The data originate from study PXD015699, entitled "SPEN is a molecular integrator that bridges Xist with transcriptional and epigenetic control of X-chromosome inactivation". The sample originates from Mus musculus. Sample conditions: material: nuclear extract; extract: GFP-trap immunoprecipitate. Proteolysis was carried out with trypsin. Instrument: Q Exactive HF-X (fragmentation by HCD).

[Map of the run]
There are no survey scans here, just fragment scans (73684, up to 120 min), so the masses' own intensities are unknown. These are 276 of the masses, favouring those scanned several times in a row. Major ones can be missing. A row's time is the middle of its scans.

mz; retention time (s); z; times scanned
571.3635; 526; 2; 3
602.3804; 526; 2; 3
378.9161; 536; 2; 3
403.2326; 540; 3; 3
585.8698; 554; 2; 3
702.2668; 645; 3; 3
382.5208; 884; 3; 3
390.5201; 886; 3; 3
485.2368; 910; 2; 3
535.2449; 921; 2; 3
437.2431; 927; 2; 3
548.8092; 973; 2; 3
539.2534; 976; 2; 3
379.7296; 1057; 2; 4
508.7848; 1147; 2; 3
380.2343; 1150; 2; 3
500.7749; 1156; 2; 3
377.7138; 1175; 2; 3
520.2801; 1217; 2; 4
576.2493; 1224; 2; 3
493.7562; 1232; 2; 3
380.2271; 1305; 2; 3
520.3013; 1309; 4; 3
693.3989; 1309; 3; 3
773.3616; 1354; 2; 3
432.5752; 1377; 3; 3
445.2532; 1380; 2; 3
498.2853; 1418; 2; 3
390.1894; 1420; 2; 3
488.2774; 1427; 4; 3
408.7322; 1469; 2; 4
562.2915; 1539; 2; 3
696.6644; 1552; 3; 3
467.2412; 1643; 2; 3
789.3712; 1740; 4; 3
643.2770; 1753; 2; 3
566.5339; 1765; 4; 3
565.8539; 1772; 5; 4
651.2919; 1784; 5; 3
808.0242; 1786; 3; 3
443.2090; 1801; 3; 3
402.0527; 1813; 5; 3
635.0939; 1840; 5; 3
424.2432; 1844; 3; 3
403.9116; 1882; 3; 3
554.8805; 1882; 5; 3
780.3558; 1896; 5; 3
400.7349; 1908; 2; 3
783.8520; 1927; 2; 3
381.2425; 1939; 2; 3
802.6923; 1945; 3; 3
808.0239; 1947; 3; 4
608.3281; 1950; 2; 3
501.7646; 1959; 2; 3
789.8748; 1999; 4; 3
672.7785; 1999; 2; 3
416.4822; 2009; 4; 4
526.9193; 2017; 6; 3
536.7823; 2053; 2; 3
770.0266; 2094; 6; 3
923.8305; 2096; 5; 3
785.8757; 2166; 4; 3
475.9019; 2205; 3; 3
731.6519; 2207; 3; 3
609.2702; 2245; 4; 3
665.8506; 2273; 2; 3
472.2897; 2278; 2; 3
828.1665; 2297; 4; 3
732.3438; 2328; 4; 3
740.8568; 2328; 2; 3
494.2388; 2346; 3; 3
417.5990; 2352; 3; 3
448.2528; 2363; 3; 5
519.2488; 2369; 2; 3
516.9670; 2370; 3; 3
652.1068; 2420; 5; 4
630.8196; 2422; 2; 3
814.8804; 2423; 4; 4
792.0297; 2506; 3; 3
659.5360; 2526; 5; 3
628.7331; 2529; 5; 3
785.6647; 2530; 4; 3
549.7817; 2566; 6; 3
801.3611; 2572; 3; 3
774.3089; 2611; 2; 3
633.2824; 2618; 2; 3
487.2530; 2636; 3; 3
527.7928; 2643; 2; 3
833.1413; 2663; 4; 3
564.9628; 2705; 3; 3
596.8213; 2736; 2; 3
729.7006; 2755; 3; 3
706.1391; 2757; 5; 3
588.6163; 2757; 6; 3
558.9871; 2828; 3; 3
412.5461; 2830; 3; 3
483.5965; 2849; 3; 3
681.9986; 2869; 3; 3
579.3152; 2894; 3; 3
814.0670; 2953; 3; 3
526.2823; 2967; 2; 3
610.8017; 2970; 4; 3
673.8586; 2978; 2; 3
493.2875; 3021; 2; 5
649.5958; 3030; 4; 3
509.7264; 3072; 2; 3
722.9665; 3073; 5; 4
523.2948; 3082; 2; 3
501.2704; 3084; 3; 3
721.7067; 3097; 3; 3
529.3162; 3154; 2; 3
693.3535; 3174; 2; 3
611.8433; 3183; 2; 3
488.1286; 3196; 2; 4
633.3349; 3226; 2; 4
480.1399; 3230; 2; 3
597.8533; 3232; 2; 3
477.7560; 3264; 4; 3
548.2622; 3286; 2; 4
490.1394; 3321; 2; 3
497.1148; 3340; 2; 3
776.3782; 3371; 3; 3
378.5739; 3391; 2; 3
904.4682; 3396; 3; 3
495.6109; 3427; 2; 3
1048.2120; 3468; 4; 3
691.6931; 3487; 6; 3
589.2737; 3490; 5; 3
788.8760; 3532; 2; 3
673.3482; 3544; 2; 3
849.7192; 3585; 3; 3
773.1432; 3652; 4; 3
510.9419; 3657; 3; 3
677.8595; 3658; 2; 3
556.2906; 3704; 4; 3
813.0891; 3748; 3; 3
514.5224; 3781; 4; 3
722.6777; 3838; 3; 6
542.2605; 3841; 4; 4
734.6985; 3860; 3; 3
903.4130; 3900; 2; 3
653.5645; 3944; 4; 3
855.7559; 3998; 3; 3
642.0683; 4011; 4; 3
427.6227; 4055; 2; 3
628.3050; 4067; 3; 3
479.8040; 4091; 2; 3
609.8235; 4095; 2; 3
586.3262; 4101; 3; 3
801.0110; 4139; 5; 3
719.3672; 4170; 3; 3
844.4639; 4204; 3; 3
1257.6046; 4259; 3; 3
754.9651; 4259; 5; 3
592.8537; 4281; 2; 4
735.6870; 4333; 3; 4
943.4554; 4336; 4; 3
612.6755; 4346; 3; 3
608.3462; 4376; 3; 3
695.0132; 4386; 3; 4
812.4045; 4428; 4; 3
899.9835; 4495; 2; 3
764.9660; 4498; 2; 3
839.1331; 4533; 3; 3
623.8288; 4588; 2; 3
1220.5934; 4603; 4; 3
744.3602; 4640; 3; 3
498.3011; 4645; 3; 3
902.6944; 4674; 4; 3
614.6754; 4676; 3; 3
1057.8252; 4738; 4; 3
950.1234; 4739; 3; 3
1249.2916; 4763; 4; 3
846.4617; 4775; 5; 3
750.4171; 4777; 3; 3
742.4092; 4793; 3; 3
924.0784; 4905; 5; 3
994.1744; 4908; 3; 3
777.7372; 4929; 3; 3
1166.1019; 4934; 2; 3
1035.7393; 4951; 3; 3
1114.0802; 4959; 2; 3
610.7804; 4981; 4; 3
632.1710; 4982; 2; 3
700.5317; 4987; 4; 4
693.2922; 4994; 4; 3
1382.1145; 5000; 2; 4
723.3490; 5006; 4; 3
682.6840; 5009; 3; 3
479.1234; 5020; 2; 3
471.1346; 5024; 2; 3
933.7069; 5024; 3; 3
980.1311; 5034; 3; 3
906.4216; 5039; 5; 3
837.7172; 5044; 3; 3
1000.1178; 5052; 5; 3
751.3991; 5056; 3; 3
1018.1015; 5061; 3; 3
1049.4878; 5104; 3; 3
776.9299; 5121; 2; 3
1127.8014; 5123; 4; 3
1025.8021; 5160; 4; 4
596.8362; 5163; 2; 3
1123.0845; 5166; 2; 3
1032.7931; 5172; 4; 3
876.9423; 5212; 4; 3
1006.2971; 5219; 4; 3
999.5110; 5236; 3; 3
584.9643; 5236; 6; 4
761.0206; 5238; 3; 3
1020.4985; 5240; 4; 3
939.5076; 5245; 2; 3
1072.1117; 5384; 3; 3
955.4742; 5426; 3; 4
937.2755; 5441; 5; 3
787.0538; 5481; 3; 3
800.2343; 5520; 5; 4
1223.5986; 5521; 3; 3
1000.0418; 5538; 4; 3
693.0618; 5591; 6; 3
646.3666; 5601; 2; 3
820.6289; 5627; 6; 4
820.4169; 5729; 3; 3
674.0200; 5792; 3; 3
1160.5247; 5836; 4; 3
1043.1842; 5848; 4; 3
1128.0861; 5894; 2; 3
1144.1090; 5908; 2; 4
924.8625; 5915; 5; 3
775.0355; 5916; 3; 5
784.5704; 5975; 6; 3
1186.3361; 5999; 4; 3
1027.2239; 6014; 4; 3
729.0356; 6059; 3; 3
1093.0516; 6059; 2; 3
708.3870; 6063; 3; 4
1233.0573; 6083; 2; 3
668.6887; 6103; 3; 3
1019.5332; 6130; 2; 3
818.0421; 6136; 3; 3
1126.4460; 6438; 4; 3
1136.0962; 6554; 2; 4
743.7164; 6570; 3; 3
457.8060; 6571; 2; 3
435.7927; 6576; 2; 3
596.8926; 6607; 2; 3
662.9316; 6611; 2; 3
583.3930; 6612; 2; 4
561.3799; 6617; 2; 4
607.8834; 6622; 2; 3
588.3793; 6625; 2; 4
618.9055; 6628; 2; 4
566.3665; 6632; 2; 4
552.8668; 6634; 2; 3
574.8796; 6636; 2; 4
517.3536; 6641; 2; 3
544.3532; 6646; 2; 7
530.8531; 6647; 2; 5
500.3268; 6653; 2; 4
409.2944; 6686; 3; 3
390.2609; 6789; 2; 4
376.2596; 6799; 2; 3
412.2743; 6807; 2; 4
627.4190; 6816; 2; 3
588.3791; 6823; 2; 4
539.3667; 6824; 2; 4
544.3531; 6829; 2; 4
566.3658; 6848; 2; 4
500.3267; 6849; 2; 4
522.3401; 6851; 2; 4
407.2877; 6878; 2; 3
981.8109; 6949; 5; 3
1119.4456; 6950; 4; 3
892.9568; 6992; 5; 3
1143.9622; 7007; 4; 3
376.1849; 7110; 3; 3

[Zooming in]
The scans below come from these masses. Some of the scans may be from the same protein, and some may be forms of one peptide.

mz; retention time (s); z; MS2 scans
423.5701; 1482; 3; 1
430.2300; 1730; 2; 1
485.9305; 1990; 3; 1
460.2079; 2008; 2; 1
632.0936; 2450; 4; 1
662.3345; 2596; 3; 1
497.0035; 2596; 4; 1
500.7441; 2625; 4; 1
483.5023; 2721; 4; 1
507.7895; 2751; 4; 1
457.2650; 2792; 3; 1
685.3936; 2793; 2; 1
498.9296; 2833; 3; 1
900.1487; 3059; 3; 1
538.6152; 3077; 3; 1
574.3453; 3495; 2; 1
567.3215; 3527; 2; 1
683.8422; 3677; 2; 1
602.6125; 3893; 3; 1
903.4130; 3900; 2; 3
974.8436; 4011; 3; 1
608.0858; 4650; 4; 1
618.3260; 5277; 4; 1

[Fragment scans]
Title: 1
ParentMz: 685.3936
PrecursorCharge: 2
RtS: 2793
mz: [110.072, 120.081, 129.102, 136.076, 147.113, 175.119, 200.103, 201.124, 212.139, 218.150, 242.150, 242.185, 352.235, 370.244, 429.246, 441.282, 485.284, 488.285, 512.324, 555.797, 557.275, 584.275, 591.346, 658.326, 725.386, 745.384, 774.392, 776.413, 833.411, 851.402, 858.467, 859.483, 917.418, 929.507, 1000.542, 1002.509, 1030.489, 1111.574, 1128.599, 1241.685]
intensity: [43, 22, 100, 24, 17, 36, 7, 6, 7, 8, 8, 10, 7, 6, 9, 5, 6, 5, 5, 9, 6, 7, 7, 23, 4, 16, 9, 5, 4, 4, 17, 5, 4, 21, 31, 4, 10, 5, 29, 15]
ID: KLQAALEQALER [99%]
From: DENN domain-containing protein 2B (Dennd2b, Q924W7)
Annotation:
ion	m/z
y1 +R	175.12
y4 +ALE	488.29
y6 +EQ	745.38
y7 +L	858.47
y8 +A	929.51
y9 +A	1000.54
y10 +Q	1128.60
y11 +L	1241.69
b2 +KL	242.19
b3 +Q	370.24
b4 +A	441.28
b5 +A	512.32
y10-NH3	1111.57
y10-H2O++	555.80
b3-H2O	352.24

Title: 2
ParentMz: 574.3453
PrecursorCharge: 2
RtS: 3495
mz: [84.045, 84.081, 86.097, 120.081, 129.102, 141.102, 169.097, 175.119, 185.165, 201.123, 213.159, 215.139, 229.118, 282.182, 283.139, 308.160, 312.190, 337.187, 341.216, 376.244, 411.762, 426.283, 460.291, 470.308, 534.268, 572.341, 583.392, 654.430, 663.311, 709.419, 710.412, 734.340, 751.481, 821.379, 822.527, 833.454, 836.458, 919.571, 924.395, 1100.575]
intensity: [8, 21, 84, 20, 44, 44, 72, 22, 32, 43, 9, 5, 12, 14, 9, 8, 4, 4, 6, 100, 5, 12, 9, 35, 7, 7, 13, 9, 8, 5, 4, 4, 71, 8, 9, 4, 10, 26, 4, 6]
ID: EVPAPALPVVR [99%]
From: Ubiquitin carboxyl-terminal hydrolase 39 (Usp39, Q3TIX9)
Annotation:
ion	m/z
y1 +R	175.12
y4 +PVV	470.31
y5 +L	583.39
y6 +A	654.43
y7 +P	751.48
y7++	376.24
y8 +A	822.53
y8++	411.76
y9 +P	919.57
y9++	460.29
b2 +EV	229.12
b3-H2O	308.16
a2	201.12
internal PA-CO	141.10
internal PA	169.10
internal PAL	282.18
internal PAPA	337.19
imm. E-H2O	84.05
imm. L/I	86.10
Likely interfering peptide: VRGLPWSCSAEEVMR, charge 3, m/z 573.95; its peaks: b4 426.28, y4 534.27, y5 663.31, b6 709.42, y7 821.38, y8 924.40

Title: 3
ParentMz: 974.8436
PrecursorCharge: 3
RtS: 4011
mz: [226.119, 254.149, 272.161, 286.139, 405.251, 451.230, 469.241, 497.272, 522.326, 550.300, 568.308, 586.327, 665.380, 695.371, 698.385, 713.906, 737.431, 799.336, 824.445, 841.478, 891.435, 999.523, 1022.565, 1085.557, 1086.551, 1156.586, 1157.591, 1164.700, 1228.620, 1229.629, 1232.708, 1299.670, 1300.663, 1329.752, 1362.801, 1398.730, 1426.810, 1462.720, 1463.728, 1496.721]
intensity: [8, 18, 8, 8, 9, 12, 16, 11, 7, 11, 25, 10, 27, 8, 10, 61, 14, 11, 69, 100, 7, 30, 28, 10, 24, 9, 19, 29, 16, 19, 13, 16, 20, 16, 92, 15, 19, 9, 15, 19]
ID: TKPSNGLPPS[Phospho]PTPAAPPPLPSTPAPPVTR [55%]; alternatively TKPSNGLPPSPT[Phospho]PAAPPPLPSTPAPPVTR [25%]
The fragments leave the site open.
From: DENN domain-containing protein 2B (Dennd2b, Q924W7), if the peptide is right
Annotation (best match):
ion	m/z
y7	737.43
y10 +PST	1022.57
y12 +PL	1232.71
y13 +P	1329.75
y13++	665.38
y14 +P	1426.81
y14++	713.91
b7	698.39
b15	1496.72
b20++	999.52
b15-H3PO4	1398.73
internal PST	286.14
internal PPPL	405.25
internal PSNGL	469.24

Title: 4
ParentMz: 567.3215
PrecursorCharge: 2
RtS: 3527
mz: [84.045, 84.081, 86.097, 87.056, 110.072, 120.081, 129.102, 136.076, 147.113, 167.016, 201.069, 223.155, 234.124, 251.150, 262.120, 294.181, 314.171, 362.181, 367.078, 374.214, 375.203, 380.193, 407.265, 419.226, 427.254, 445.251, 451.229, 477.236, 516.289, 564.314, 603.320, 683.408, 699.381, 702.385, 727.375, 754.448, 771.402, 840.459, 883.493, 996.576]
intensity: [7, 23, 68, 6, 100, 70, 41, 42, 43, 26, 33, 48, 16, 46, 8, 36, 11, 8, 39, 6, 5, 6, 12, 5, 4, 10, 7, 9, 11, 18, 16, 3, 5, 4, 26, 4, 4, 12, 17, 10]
ID: HLEALYLFK [99%]
From: Nuclear pore complex protein Nup98-Nup96 (Nup98, Q6PFD9)
Annotation:
ion	m/z
y1 +K	147.11
y2 +F	294.18
y3 +L	407.27
y5 +LY	683.41
y6 +A	754.45
y7 +E	883.49
y8 +L	996.58
b2 +HL	251.15
b3 +E	380.19
b4 +A	451.23
b5 +L	564.31
b6 +Y	727.38
b7 +L	840.46
y1-H2O	129.10
b3-H2O	362.18
a2	223.16
a6	699.38
internal LEA	314.17
internal LEAL	427.25
internal EALY	477.24
imm. E-H2O	84.05
imm. K-NH3	84.08
imm. L/I	86.10
imm. H	110.07
imm. F	120.08
imm. Y	136.08

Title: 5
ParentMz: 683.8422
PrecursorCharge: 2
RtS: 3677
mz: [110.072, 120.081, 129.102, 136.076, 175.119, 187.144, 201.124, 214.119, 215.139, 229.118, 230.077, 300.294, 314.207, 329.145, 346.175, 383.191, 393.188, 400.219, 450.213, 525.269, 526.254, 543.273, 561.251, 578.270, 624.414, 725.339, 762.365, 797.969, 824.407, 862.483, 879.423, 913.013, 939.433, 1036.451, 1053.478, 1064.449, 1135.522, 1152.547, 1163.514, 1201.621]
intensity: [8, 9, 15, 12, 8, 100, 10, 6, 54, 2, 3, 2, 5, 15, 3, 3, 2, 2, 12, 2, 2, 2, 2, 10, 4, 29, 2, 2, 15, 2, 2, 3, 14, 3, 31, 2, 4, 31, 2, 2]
ID: TIVNDVFQGSMR [99%]
From: Ubiquitin carboxyl-terminal hydrolase 39 (Usp39, Q3TIX9)
Annotation:
ion	m/z
y1 +R	175.12
y3 +SM	393.19
y4 +G	450.21
y5 +Q	578.27
y6 +F	725.34
y7 +V	824.41
y8 +D	939.43
y9 +N	1053.48
y10 +V	1152.55
b2 +TI	215.14
b3 +V	314.21
b5 +ND	543.27
y9-NH3	1036.45
y10-NH3	1135.52
b5-H2O	525.27
b5-NH3	526.25
a2	187.14
internal VN	214.12
internal ND	230.08
internal VND	329.15
imm. F	120.08

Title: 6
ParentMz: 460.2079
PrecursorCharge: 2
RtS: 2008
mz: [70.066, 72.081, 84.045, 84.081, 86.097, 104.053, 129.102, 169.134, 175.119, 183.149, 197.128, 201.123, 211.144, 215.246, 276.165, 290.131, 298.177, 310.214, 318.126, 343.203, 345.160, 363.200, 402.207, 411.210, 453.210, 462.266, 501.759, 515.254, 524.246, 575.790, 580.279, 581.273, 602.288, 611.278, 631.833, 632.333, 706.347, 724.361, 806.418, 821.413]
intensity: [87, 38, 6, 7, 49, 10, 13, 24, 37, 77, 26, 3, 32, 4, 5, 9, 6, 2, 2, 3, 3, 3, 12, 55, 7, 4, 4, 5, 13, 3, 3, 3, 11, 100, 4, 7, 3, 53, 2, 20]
ID: MWSPQDR [90%]
From: DENN domain-containing protein 2B (Dennd2b, Q924W7)
Annotation:
ion	m/z
y1 +R	175.12
y4 +PQD	515.25
y5 +S	602.29
b2 +MW	318.13
a2	290.13
imm. P	70.07
imm. Q-NH3	84.05
imm. M	104.05
Likely interfering peptide: ICQIVSTR, charge 2, m/z 460.26; its peaks: y2 276.17, b3 345.16, y3 363.20, y4 462.27, y7 806.42

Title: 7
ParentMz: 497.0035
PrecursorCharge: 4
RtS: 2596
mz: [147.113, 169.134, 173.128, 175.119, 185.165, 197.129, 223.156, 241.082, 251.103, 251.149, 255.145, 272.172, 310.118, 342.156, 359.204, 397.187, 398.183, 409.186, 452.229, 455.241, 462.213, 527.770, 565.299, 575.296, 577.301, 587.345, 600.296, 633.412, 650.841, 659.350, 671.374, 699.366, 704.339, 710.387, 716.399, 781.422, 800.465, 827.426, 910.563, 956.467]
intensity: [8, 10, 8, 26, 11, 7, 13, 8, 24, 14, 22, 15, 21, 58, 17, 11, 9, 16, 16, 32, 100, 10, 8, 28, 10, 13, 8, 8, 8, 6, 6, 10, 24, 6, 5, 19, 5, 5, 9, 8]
ID: FGHIPSKGETVQEICSPR [99%]
From: Nuclear pore complex protein Nup98-Nup96 (Nup98, Q6PFD9)
Annotation:
ion	m/z
y1 +R	175.12
y2 +P	272.17
y3 +S	359.20
y4 +C	462.21
y5 +I	575.30
y6 +E	704.34
b3 +FGH	342.16
b4 +I	455.24
b10++	527.77
b11++ +V	577.30
y2-NH3	255.15
internal HI-CO	223.16
internal HI	251.15
internal PSKGET	600.30

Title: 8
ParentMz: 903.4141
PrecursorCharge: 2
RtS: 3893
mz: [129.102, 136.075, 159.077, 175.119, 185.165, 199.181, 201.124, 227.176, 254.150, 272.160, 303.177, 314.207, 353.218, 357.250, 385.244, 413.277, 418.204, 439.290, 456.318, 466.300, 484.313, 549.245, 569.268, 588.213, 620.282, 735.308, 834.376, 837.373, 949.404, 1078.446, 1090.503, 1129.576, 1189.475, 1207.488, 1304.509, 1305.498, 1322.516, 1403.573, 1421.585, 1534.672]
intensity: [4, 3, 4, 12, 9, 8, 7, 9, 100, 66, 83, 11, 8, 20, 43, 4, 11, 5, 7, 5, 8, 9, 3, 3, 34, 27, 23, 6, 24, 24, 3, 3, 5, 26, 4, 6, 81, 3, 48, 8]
ID: ASLLVDEEDVDAMDQR [99%]
From: Nuclear pore complex protein Nup98-Nup96 (Nup98, Q6PFD9)
Annotation:
ion	m/z
y1 +R	175.12
y2 +Q	303.18
y3 +D	418.20
y4 +M	549.25
y5 +A	620.28
y6 +D	735.31
y7 +V	834.38
y8 +D	949.40
y9 +E	1078.45
y10 +E	1207.49
y11 +D	1322.52
y12 +V	1421.59
y13 +L	1534.67
b2 +AS	159.08
b3 +L	272.16
b4 +L	385.24
b5 +V	484.31
y10-H2O	1189.48
y11-H2O	1304.51
y11-NH3	1305.50
y12-H2O	1403.57
b3-H2O	254.15
b5-H2O	466.30
a4	357.25
a5	456.32
internal LL-CO	199.18
internal SL	201.12
internal LL	227.18
internal SLL	314.21
internal SLLV	413.28

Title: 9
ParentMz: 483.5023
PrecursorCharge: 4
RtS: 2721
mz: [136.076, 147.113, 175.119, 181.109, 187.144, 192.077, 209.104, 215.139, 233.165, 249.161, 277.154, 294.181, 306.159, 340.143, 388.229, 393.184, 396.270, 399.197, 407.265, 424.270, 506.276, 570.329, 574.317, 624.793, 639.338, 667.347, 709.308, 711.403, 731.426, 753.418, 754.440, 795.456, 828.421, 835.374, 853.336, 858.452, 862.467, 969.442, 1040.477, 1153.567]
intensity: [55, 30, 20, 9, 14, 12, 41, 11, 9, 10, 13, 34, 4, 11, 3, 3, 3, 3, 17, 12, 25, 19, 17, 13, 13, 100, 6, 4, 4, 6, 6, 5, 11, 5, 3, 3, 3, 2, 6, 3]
Relative to scan 4, the neutral mass is about 797.35 Da heavier. Shared peaks include scan 4's y1, y2 and y3.
ID: AHMESNKHLEALYLFK [99%]
From: Nuclear pore complex protein Nup98-Nup96 (Nup98, Q6PFD9)
Annotation:
ion	m/z
y1 +K	147.11
y2 +F	294.18
y3 +L	407.27
y4 +Y	570.33
b2 +AH	209.10
b3 +M	340.14
b10+++	393.18
b11++ +A	624.79
y2-NH3	277.15
a2	181.11
imm. Y	136.08

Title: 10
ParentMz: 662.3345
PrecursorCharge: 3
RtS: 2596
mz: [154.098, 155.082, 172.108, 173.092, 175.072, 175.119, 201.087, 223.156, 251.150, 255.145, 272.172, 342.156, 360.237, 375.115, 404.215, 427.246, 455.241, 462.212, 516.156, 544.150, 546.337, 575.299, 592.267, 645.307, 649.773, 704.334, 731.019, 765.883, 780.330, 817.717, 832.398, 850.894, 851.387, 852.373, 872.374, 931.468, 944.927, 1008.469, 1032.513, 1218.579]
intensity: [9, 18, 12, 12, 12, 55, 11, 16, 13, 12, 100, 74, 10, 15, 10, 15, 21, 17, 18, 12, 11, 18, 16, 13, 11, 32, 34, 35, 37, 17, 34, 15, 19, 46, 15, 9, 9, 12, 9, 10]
The same neutral mass as scan 7, in a different charge state and at about the same time. Recurring here: scan 7's b3, b4, y1, y2, y4, y5 and y6.
ID: FGHIPSKGETVQEICSPR [99%]
From: Nuclear pore complex protein Nup98-Nup96 (Nup98, Q6PFD9)
Annotation:
ion	m/z
y1 +R	175.12
y2 +P	272.17
y4 +CS	462.21
y5 +I	575.30
y6 +E	704.33
y7 +Q	832.40
y8 +V	931.47
y9 +T	1032.51
y11 +GE	1218.58
y14++ +PSK	765.88
b3 +FGH	342.16
b4 +I	455.24
y2-NH3	255.15
b8-NH3++	404.22
a4	427.25
internal HI-CO	223.16
internal HI	251.15

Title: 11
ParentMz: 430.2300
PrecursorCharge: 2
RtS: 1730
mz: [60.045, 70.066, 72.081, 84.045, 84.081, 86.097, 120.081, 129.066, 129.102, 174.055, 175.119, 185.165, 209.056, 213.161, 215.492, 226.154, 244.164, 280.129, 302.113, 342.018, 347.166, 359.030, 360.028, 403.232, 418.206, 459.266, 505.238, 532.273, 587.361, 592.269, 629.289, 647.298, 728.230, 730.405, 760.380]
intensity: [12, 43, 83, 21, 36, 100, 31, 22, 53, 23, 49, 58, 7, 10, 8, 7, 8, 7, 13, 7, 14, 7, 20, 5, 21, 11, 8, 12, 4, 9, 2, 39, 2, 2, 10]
ID: VLDEVER [99%]
From: DENN domain-containing protein 2B (Dennd2b, Q924W7)
Annotation:
ion	m/z
y1 +R	175.12
y3 +VE	403.23
y4 +E	532.27
y5 +D	647.30
y6 +L	760.38
b2 +VL	213.16
y5-H2O	629.29
a2	185.17
imm. V	72.08
imm. E-H2O	84.05
imm. L/I	86.10

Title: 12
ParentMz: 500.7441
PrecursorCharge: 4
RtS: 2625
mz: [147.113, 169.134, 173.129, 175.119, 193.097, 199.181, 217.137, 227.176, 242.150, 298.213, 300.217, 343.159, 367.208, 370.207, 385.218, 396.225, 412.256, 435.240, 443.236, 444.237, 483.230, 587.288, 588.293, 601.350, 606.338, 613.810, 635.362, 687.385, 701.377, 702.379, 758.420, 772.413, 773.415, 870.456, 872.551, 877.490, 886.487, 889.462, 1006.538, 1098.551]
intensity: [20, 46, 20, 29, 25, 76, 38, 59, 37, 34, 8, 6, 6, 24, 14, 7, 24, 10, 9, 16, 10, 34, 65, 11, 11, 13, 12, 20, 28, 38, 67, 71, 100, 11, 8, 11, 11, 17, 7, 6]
ID: IQQVDCSGYELEHLHTK [90%]
From: Nuclear pore complex protein Nup98-Nup96 (Nup98, Q6PFD9)
Annotation:
ion	m/z
y1 +K	147.11
y3 +HT	385.22
y5 +HL	635.36
y7 +LE	877.49
y8 +E	1006.54
y10++ +GY	613.81
b2 +IQ	242.15
b3 +Q	370.21
y3-H2O	367.21

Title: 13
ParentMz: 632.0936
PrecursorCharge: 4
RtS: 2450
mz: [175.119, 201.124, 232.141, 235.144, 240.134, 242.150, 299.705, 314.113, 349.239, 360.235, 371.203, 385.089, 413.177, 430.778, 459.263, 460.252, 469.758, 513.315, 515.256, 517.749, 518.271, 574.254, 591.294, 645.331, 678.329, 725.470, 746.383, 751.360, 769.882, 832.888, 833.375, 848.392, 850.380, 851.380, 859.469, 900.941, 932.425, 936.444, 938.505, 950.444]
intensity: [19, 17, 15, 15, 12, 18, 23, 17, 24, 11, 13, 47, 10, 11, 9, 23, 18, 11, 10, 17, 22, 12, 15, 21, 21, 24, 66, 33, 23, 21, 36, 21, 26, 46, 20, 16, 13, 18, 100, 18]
ID: RKEVIVYVDDNQKPPVGEGLNR [90%]
From: Nuclear pore complex protein Nup98-Nup96 (Nup98, Q6PFD9)
Annotation:
ion	m/z
y1 +R	175.12
y4 +GLN	459.26
y6 +GE	645.33
y9 +PPV	938.51
y9++	469.76
y14++	769.88
y16++ +YV	900.94
b4	513.32
b6 +IV	725.47
internal NQK	371.20

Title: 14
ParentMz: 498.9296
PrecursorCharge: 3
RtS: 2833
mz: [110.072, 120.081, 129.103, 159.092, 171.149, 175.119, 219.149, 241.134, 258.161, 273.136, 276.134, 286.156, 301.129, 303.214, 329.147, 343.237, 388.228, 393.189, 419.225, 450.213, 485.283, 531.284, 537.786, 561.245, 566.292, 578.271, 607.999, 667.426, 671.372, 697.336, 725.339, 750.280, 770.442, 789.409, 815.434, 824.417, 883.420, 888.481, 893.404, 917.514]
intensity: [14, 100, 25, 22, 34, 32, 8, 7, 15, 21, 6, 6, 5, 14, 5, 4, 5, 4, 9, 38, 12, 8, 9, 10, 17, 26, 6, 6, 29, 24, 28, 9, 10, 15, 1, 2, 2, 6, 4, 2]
Relative to scan 5, the neutral mass is about 128.10 Da heavier. The peaks in common include scan 5's y1, y3, y4, y5, y6 and y7. Moved by the same mass: that scan's b2 to 343.24 (b3 here), b5 to 671.37 (b6 here).
ID: KTIVNDVFQGSMR [99%]
From: Ubiquitin carboxyl-terminal hydrolase 39 (Usp39, Q3TIX9)
Annotation:
ion	m/z
y1 +R	175.12
y3 +SM	393.19
y4 +G	450.21
y5 +Q	578.27
y6 +F	725.34
y7 +V	824.42
b3 +KTI	343.24
b6 +VND	671.37
b7 +V	770.44
b8 +F	917.51
y5-NH3	561.25
internal FQ	276.13
internal VND	329.15
imm. F	120.08

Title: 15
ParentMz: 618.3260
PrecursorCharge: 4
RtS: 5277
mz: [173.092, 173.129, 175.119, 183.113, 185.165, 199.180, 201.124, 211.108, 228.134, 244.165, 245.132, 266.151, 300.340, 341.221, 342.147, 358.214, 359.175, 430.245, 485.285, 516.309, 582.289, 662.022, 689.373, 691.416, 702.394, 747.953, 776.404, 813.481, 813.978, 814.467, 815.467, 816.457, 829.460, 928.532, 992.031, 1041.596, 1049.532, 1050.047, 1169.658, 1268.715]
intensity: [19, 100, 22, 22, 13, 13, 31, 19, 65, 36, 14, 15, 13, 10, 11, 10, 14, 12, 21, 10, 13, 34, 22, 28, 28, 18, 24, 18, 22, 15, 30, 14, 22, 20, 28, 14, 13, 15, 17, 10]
ID: SITADPLDYRLSWHLWEVLR [90%]
From: Nuclear pore complex protein Nup98-Nup96 (Nup98, Q6PFD9)
Annotation:
ion	m/z
y1 +R	175.12
y4 +EVL	516.31
y5 +W	702.39
y6 +L	815.47
y12++	829.46
y15++ +PLD	992.03
y16++ +D	1049.53
b2 +SI	201.12
b2-H2O	183.11
a2	173.13

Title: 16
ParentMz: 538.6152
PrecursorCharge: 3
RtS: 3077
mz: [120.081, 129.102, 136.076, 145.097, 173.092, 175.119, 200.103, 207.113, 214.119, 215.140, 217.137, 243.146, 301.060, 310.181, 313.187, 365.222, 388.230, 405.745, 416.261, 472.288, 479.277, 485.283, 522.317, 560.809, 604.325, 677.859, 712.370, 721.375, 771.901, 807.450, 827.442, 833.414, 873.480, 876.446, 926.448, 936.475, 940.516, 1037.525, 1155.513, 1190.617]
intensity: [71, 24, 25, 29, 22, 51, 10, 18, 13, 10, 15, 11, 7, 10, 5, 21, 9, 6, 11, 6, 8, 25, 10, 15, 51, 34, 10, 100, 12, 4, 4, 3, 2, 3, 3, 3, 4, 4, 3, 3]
ID: ATSFSYLDRTPSLR [99%]
From: DENN domain-containing protein 2B (Dennd2b, Q924W7)
Annotation:
ion	m/z
y1 +R	175.12
y4 +PSL	472.29
y6++ +RT	365.22
y8++ +LD	479.28
y9++ +Y	560.81
y10++ +S	604.33
y11++ +F	677.86
y12++ +S	721.38
y13++ +T	771.90
b2 +AT	173.09
y7-NH3	827.44
y8-NH3	940.52
y10-NH3	1190.62
y12-H2O++	712.37
a2	145.10
imm. F	120.08
imm. Y	136.08

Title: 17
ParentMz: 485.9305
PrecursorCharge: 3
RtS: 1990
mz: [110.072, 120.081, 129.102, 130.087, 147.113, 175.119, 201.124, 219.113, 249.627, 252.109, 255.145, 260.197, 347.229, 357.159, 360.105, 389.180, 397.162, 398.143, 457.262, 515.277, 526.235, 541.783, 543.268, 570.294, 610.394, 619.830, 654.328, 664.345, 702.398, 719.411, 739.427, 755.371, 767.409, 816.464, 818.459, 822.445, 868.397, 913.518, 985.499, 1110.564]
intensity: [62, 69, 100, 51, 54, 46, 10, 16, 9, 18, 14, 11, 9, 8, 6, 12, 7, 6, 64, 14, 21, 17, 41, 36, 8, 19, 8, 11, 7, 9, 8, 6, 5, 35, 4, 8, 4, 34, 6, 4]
ID: KYNHPPMQLSLK [99%]
From: DENN domain-containing protein 2B (Dennd2b, Q924W7)
Annotation:
ion	m/z
y1 +K	147.11
y2 +L	260.20
y3 +S	347.23
y6 +MQL	719.41
y7 +P	816.46
y8 +P	913.52
y8++	457.26
y11++ +YNH	664.35
b4	543.27
y1-H2O	129.10
y1-NH3	130.09
b3-NH3	389.18
internal LS	201.12
internal NH	252.11
internal PMQ	357.16
internal PPMQLS	654.33
imm. H	110.07

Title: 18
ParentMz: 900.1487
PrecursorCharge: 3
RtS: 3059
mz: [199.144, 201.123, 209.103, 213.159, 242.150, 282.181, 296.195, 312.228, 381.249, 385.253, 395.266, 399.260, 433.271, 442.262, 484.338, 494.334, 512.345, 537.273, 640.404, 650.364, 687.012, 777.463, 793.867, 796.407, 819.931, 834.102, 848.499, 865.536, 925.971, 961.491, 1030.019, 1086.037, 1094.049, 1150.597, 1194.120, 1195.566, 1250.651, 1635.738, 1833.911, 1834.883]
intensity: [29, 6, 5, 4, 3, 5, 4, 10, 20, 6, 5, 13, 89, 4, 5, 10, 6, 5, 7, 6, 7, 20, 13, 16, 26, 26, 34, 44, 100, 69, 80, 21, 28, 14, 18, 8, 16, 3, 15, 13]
ID: VVLSLQHAPDATSNSTPDPQRVPLR [90%]
From: Nuclear pore complex protein Nup98-Nup96 (Nup98, Q6PFD9)
Annotation:
ion	m/z
y3 +PLR	385.25
y7	865.54
y7++	433.27
y15++	819.93
y17++ +PD	925.97
y18++ +A	961.49
y20++ +QH	1094.05
y21++ +L	1150.60
y22+++ +S	796.41
y23++ +L	1250.65
y23+++	834.10
b2 +VV	199.14
b3 +L	312.23
b4 +S	399.26
b5 +L	512.35
b6 +Q	640.40
b7 +H	777.46
b8 +A	848.50
b18	1833.91
b4-H2O	381.25
b5-H2O	494.33
internal LS	201.12
internal HA	209.10
internal VL	213.16
internal LQ	242.15

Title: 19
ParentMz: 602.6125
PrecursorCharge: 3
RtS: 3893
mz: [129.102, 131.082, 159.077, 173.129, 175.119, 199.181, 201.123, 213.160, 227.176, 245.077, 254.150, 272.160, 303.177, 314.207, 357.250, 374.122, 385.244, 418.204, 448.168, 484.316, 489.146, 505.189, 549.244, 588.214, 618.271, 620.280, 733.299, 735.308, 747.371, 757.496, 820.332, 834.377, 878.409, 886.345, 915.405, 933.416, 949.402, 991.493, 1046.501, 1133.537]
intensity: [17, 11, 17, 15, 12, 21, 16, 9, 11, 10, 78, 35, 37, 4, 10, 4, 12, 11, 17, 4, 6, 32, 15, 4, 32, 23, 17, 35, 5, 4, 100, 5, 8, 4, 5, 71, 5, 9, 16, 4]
The same neutral mass as scan 8, at another charge and at about the same time. Shared peaks include that scan's y1, y2, y3, y4, y5, y6, y7 and y8.
ID: ASLLVDEEDVDAMDQR [99%]
From: Nuclear pore complex protein Nup98-Nup96 (Nup98, Q6PFD9)
Annotation:
ion	m/z
y1 +R	175.12
y2 +Q	303.18
y3 +D	418.20
y4 +M	549.24
y5 +A	620.28
y6 +D	735.31
y7 +V	834.38
y8 +D	949.40
b2 +AS	159.08
b3 +L	272.16
b4 +L	385.24
b5 +V	484.32
b3-H2O	254.15
a2	131.08
a4	357.25
internal SL-CO	173.13
internal LL-CO	199.18
internal SL	201.12
internal LV	213.16
internal LL	227.18
internal DE	245.08
internal SLL	314.21
internal DEE	374.12
internal DEED	489.15

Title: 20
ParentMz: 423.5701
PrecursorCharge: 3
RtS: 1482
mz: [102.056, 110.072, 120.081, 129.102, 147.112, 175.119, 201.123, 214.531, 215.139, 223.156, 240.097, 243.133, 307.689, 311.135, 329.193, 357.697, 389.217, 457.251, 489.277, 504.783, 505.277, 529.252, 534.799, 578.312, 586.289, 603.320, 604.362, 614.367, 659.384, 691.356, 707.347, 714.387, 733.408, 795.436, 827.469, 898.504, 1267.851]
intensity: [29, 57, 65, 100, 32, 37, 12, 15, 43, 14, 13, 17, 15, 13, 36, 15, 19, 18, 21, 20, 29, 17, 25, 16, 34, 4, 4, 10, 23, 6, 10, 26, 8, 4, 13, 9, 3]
ID: IEQALKEQPGR [99%]
From: DENN domain-containing protein 2B (Dennd2b, Q924W7)
Annotation:
ion	m/z
y1 +R	175.12
y3 +PG	329.19
y4 +Q	457.25
y5 +E	586.29
y6 +K	714.39
y6++	357.70
y7 +L	827.47
y8 +A	898.50
y10++ +EQ	578.31
b2 +IE	243.13
y9-H2O++	504.78
y9-NH3++	505.28
a2	215.14
imm. E	102.06

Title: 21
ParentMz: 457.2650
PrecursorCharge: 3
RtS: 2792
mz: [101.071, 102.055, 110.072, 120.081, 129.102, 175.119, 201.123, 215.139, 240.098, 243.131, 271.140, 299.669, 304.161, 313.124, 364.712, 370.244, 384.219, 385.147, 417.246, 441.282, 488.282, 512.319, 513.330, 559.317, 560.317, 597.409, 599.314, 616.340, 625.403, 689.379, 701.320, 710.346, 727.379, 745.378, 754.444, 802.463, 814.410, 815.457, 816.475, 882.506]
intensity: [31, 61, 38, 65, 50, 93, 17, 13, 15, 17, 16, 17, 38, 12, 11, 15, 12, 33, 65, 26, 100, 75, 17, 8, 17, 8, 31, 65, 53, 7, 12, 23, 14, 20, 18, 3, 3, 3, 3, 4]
Same neutral mass as scan 1, at another charge and at about the same time. Shared peaks include scan 1's b3, b4, b5, y1, y4 and y6.
ID: KLQAALEQALER [99%]
From: DENN domain-containing protein 2B (Dennd2b, Q924W7)
Annotation:
ion	m/z
y1 +R	175.12
y2 +E	304.16
y3 +L	417.25
y4 +A	488.28
y5 +Q	616.34
y6 +E	745.38
b3 +KLQ	370.24
b4 +A	441.28
b5 +A	512.32
b6 +L	625.40
b7 +E	754.44
b8 +Q	882.51
y5-NH3	599.31
y5-H2O++	299.67
y6-H2O	727.38
a6	597.41
internal LE-CO	215.14
internal LE	243.13
internal QAA	271.14
imm. Q	101.07
imm. E	102.06

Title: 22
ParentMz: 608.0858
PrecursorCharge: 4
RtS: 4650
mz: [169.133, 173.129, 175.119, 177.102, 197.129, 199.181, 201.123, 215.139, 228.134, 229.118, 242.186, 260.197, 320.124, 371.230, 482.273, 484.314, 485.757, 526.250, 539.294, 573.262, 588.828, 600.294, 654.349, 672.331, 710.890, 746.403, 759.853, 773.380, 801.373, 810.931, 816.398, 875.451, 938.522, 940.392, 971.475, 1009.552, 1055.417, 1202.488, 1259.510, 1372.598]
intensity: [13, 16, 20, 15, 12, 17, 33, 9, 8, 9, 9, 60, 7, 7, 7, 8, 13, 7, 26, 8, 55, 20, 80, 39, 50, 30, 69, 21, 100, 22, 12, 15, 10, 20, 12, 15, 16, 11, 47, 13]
ID: LKELPVEEALMVNLGSDRFIR [99%]
From: DENN domain-containing protein 2B (Dennd2b, Q924W7)
Annotation:
ion	m/z
y1 +R	175.12
y8++	482.27
y9++ +N	539.29
y10++ +V	588.83
y11++ +M	654.35
y12++ +L	710.89
y13++ +A	746.40
y14++ +E	810.93
y15++ +E	875.45
b2 +LK	242.19
b3 +E	371.23
b4 +L	484.31
b8	938.52
b9 +A	1009.55
internal PVEEA	526.25

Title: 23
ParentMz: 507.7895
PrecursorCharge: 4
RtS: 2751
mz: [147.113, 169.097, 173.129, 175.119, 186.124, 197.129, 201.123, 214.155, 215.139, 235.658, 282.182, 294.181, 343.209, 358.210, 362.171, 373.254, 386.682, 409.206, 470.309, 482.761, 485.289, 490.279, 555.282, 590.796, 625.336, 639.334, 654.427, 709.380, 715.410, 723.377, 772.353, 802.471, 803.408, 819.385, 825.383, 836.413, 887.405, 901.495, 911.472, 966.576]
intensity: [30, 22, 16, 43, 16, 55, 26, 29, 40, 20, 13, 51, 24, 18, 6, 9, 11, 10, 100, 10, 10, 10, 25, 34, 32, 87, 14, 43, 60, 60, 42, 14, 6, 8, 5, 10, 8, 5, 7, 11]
Relative to scan 2, this peptide measures about 880.45 Da heavier. Recurring here: that scan's y1, y4 and y6.
ID: REAEPAAREVPAPALPVVR [90%]
From: Ubiquitin carboxyl-terminal hydrolase 39 (Usp39, Q3TIX9)
Annotation:
ion	m/z
y1 +R	175.12
y3 +VV	373.25
y4 +P	470.31
y4++	235.66
y6 +AL	654.43
b10++	555.28
b12++ +PA	639.33
b14++ +PA	723.38
internal PAL	282.18

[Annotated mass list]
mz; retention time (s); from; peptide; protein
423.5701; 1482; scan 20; IEQALKEQPGR; Dennd2b
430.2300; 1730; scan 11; VLDEVER; Dennd2b
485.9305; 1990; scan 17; KYNHPPMQLSLK; Dennd2b
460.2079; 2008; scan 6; MWSPQDR; Dennd2b
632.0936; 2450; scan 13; RKEVIVYVDDNQKPPVGEGLNR; Nup98
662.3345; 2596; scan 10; FGHIPSKGETVQEICSPR; Nup98
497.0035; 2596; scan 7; FGHIPSKGETVQEICSPR; Nup98
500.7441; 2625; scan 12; IQQVDCSGYELEHLHTK; Nup98
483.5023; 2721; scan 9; AHMESNKHLEALYLFK; Nup98
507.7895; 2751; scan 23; REAEPAAREVPAPALPVVR; Usp39
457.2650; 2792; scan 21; KLQAALEQALER; Dennd2b
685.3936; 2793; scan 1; KLQAALEQALER; Dennd2b
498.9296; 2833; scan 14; KTIVNDVFQGSMR; Usp39
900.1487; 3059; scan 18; VVLSLQHAPDATSNSTPDPQRVPLR; Nup98
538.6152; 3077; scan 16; ATSFSYLDRTPSLR; Dennd2b
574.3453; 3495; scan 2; EVPAPALPVVR; Usp39
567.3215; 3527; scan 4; HLEALYLFK; Nup98
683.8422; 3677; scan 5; TIVNDVFQGSMR; Usp39
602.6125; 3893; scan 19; ASLLVDEEDVDAMDQR; Nup98
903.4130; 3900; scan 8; ASLLVDEEDVDAMDQR; Nup98
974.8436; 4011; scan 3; TKPSNGLPPS[Phospho]PTPAAPPPLPSTPAPPVTR (uncertain); Dennd2b, if the peptide is right
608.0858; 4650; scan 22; LKELPVEEALMVNLGSDRFIR; Dennd2b
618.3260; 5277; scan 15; SITADPLDYRLSWHLWEVLR; Nup98

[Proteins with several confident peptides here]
- Scans 1, 6, 11, 16, 17, 20, 21 and 22: 7 peptides of DENN domain-containing protein 2B (Dennd2b, Q924W7). These scans cover residues 95-108, 285-295, 526-544, 808-814, 956-976 and 988-999 of its 1134 residues. Scan 3 may belong here too.
- Scans 2, 5, 14 and 23: 4 peptides of Ubiquitin carboxyl-terminal hydrolase 39 (Usp39, Q3TIX9). These scans cover residues 52-70 and 341-353 of its 564 residues.
- Scans 4, 7, 8, 9, 10, 12, 13, 15, 18 and 19: 8 peptides of Nuclear pore complex protein Nup98-Nup96 (Nup98, Q6PFD9). These scans cover residues 796-817, 996-1029, 1513-1532, 1623-1638, 1705-1721 and 1756-1780 of its 1816 residues.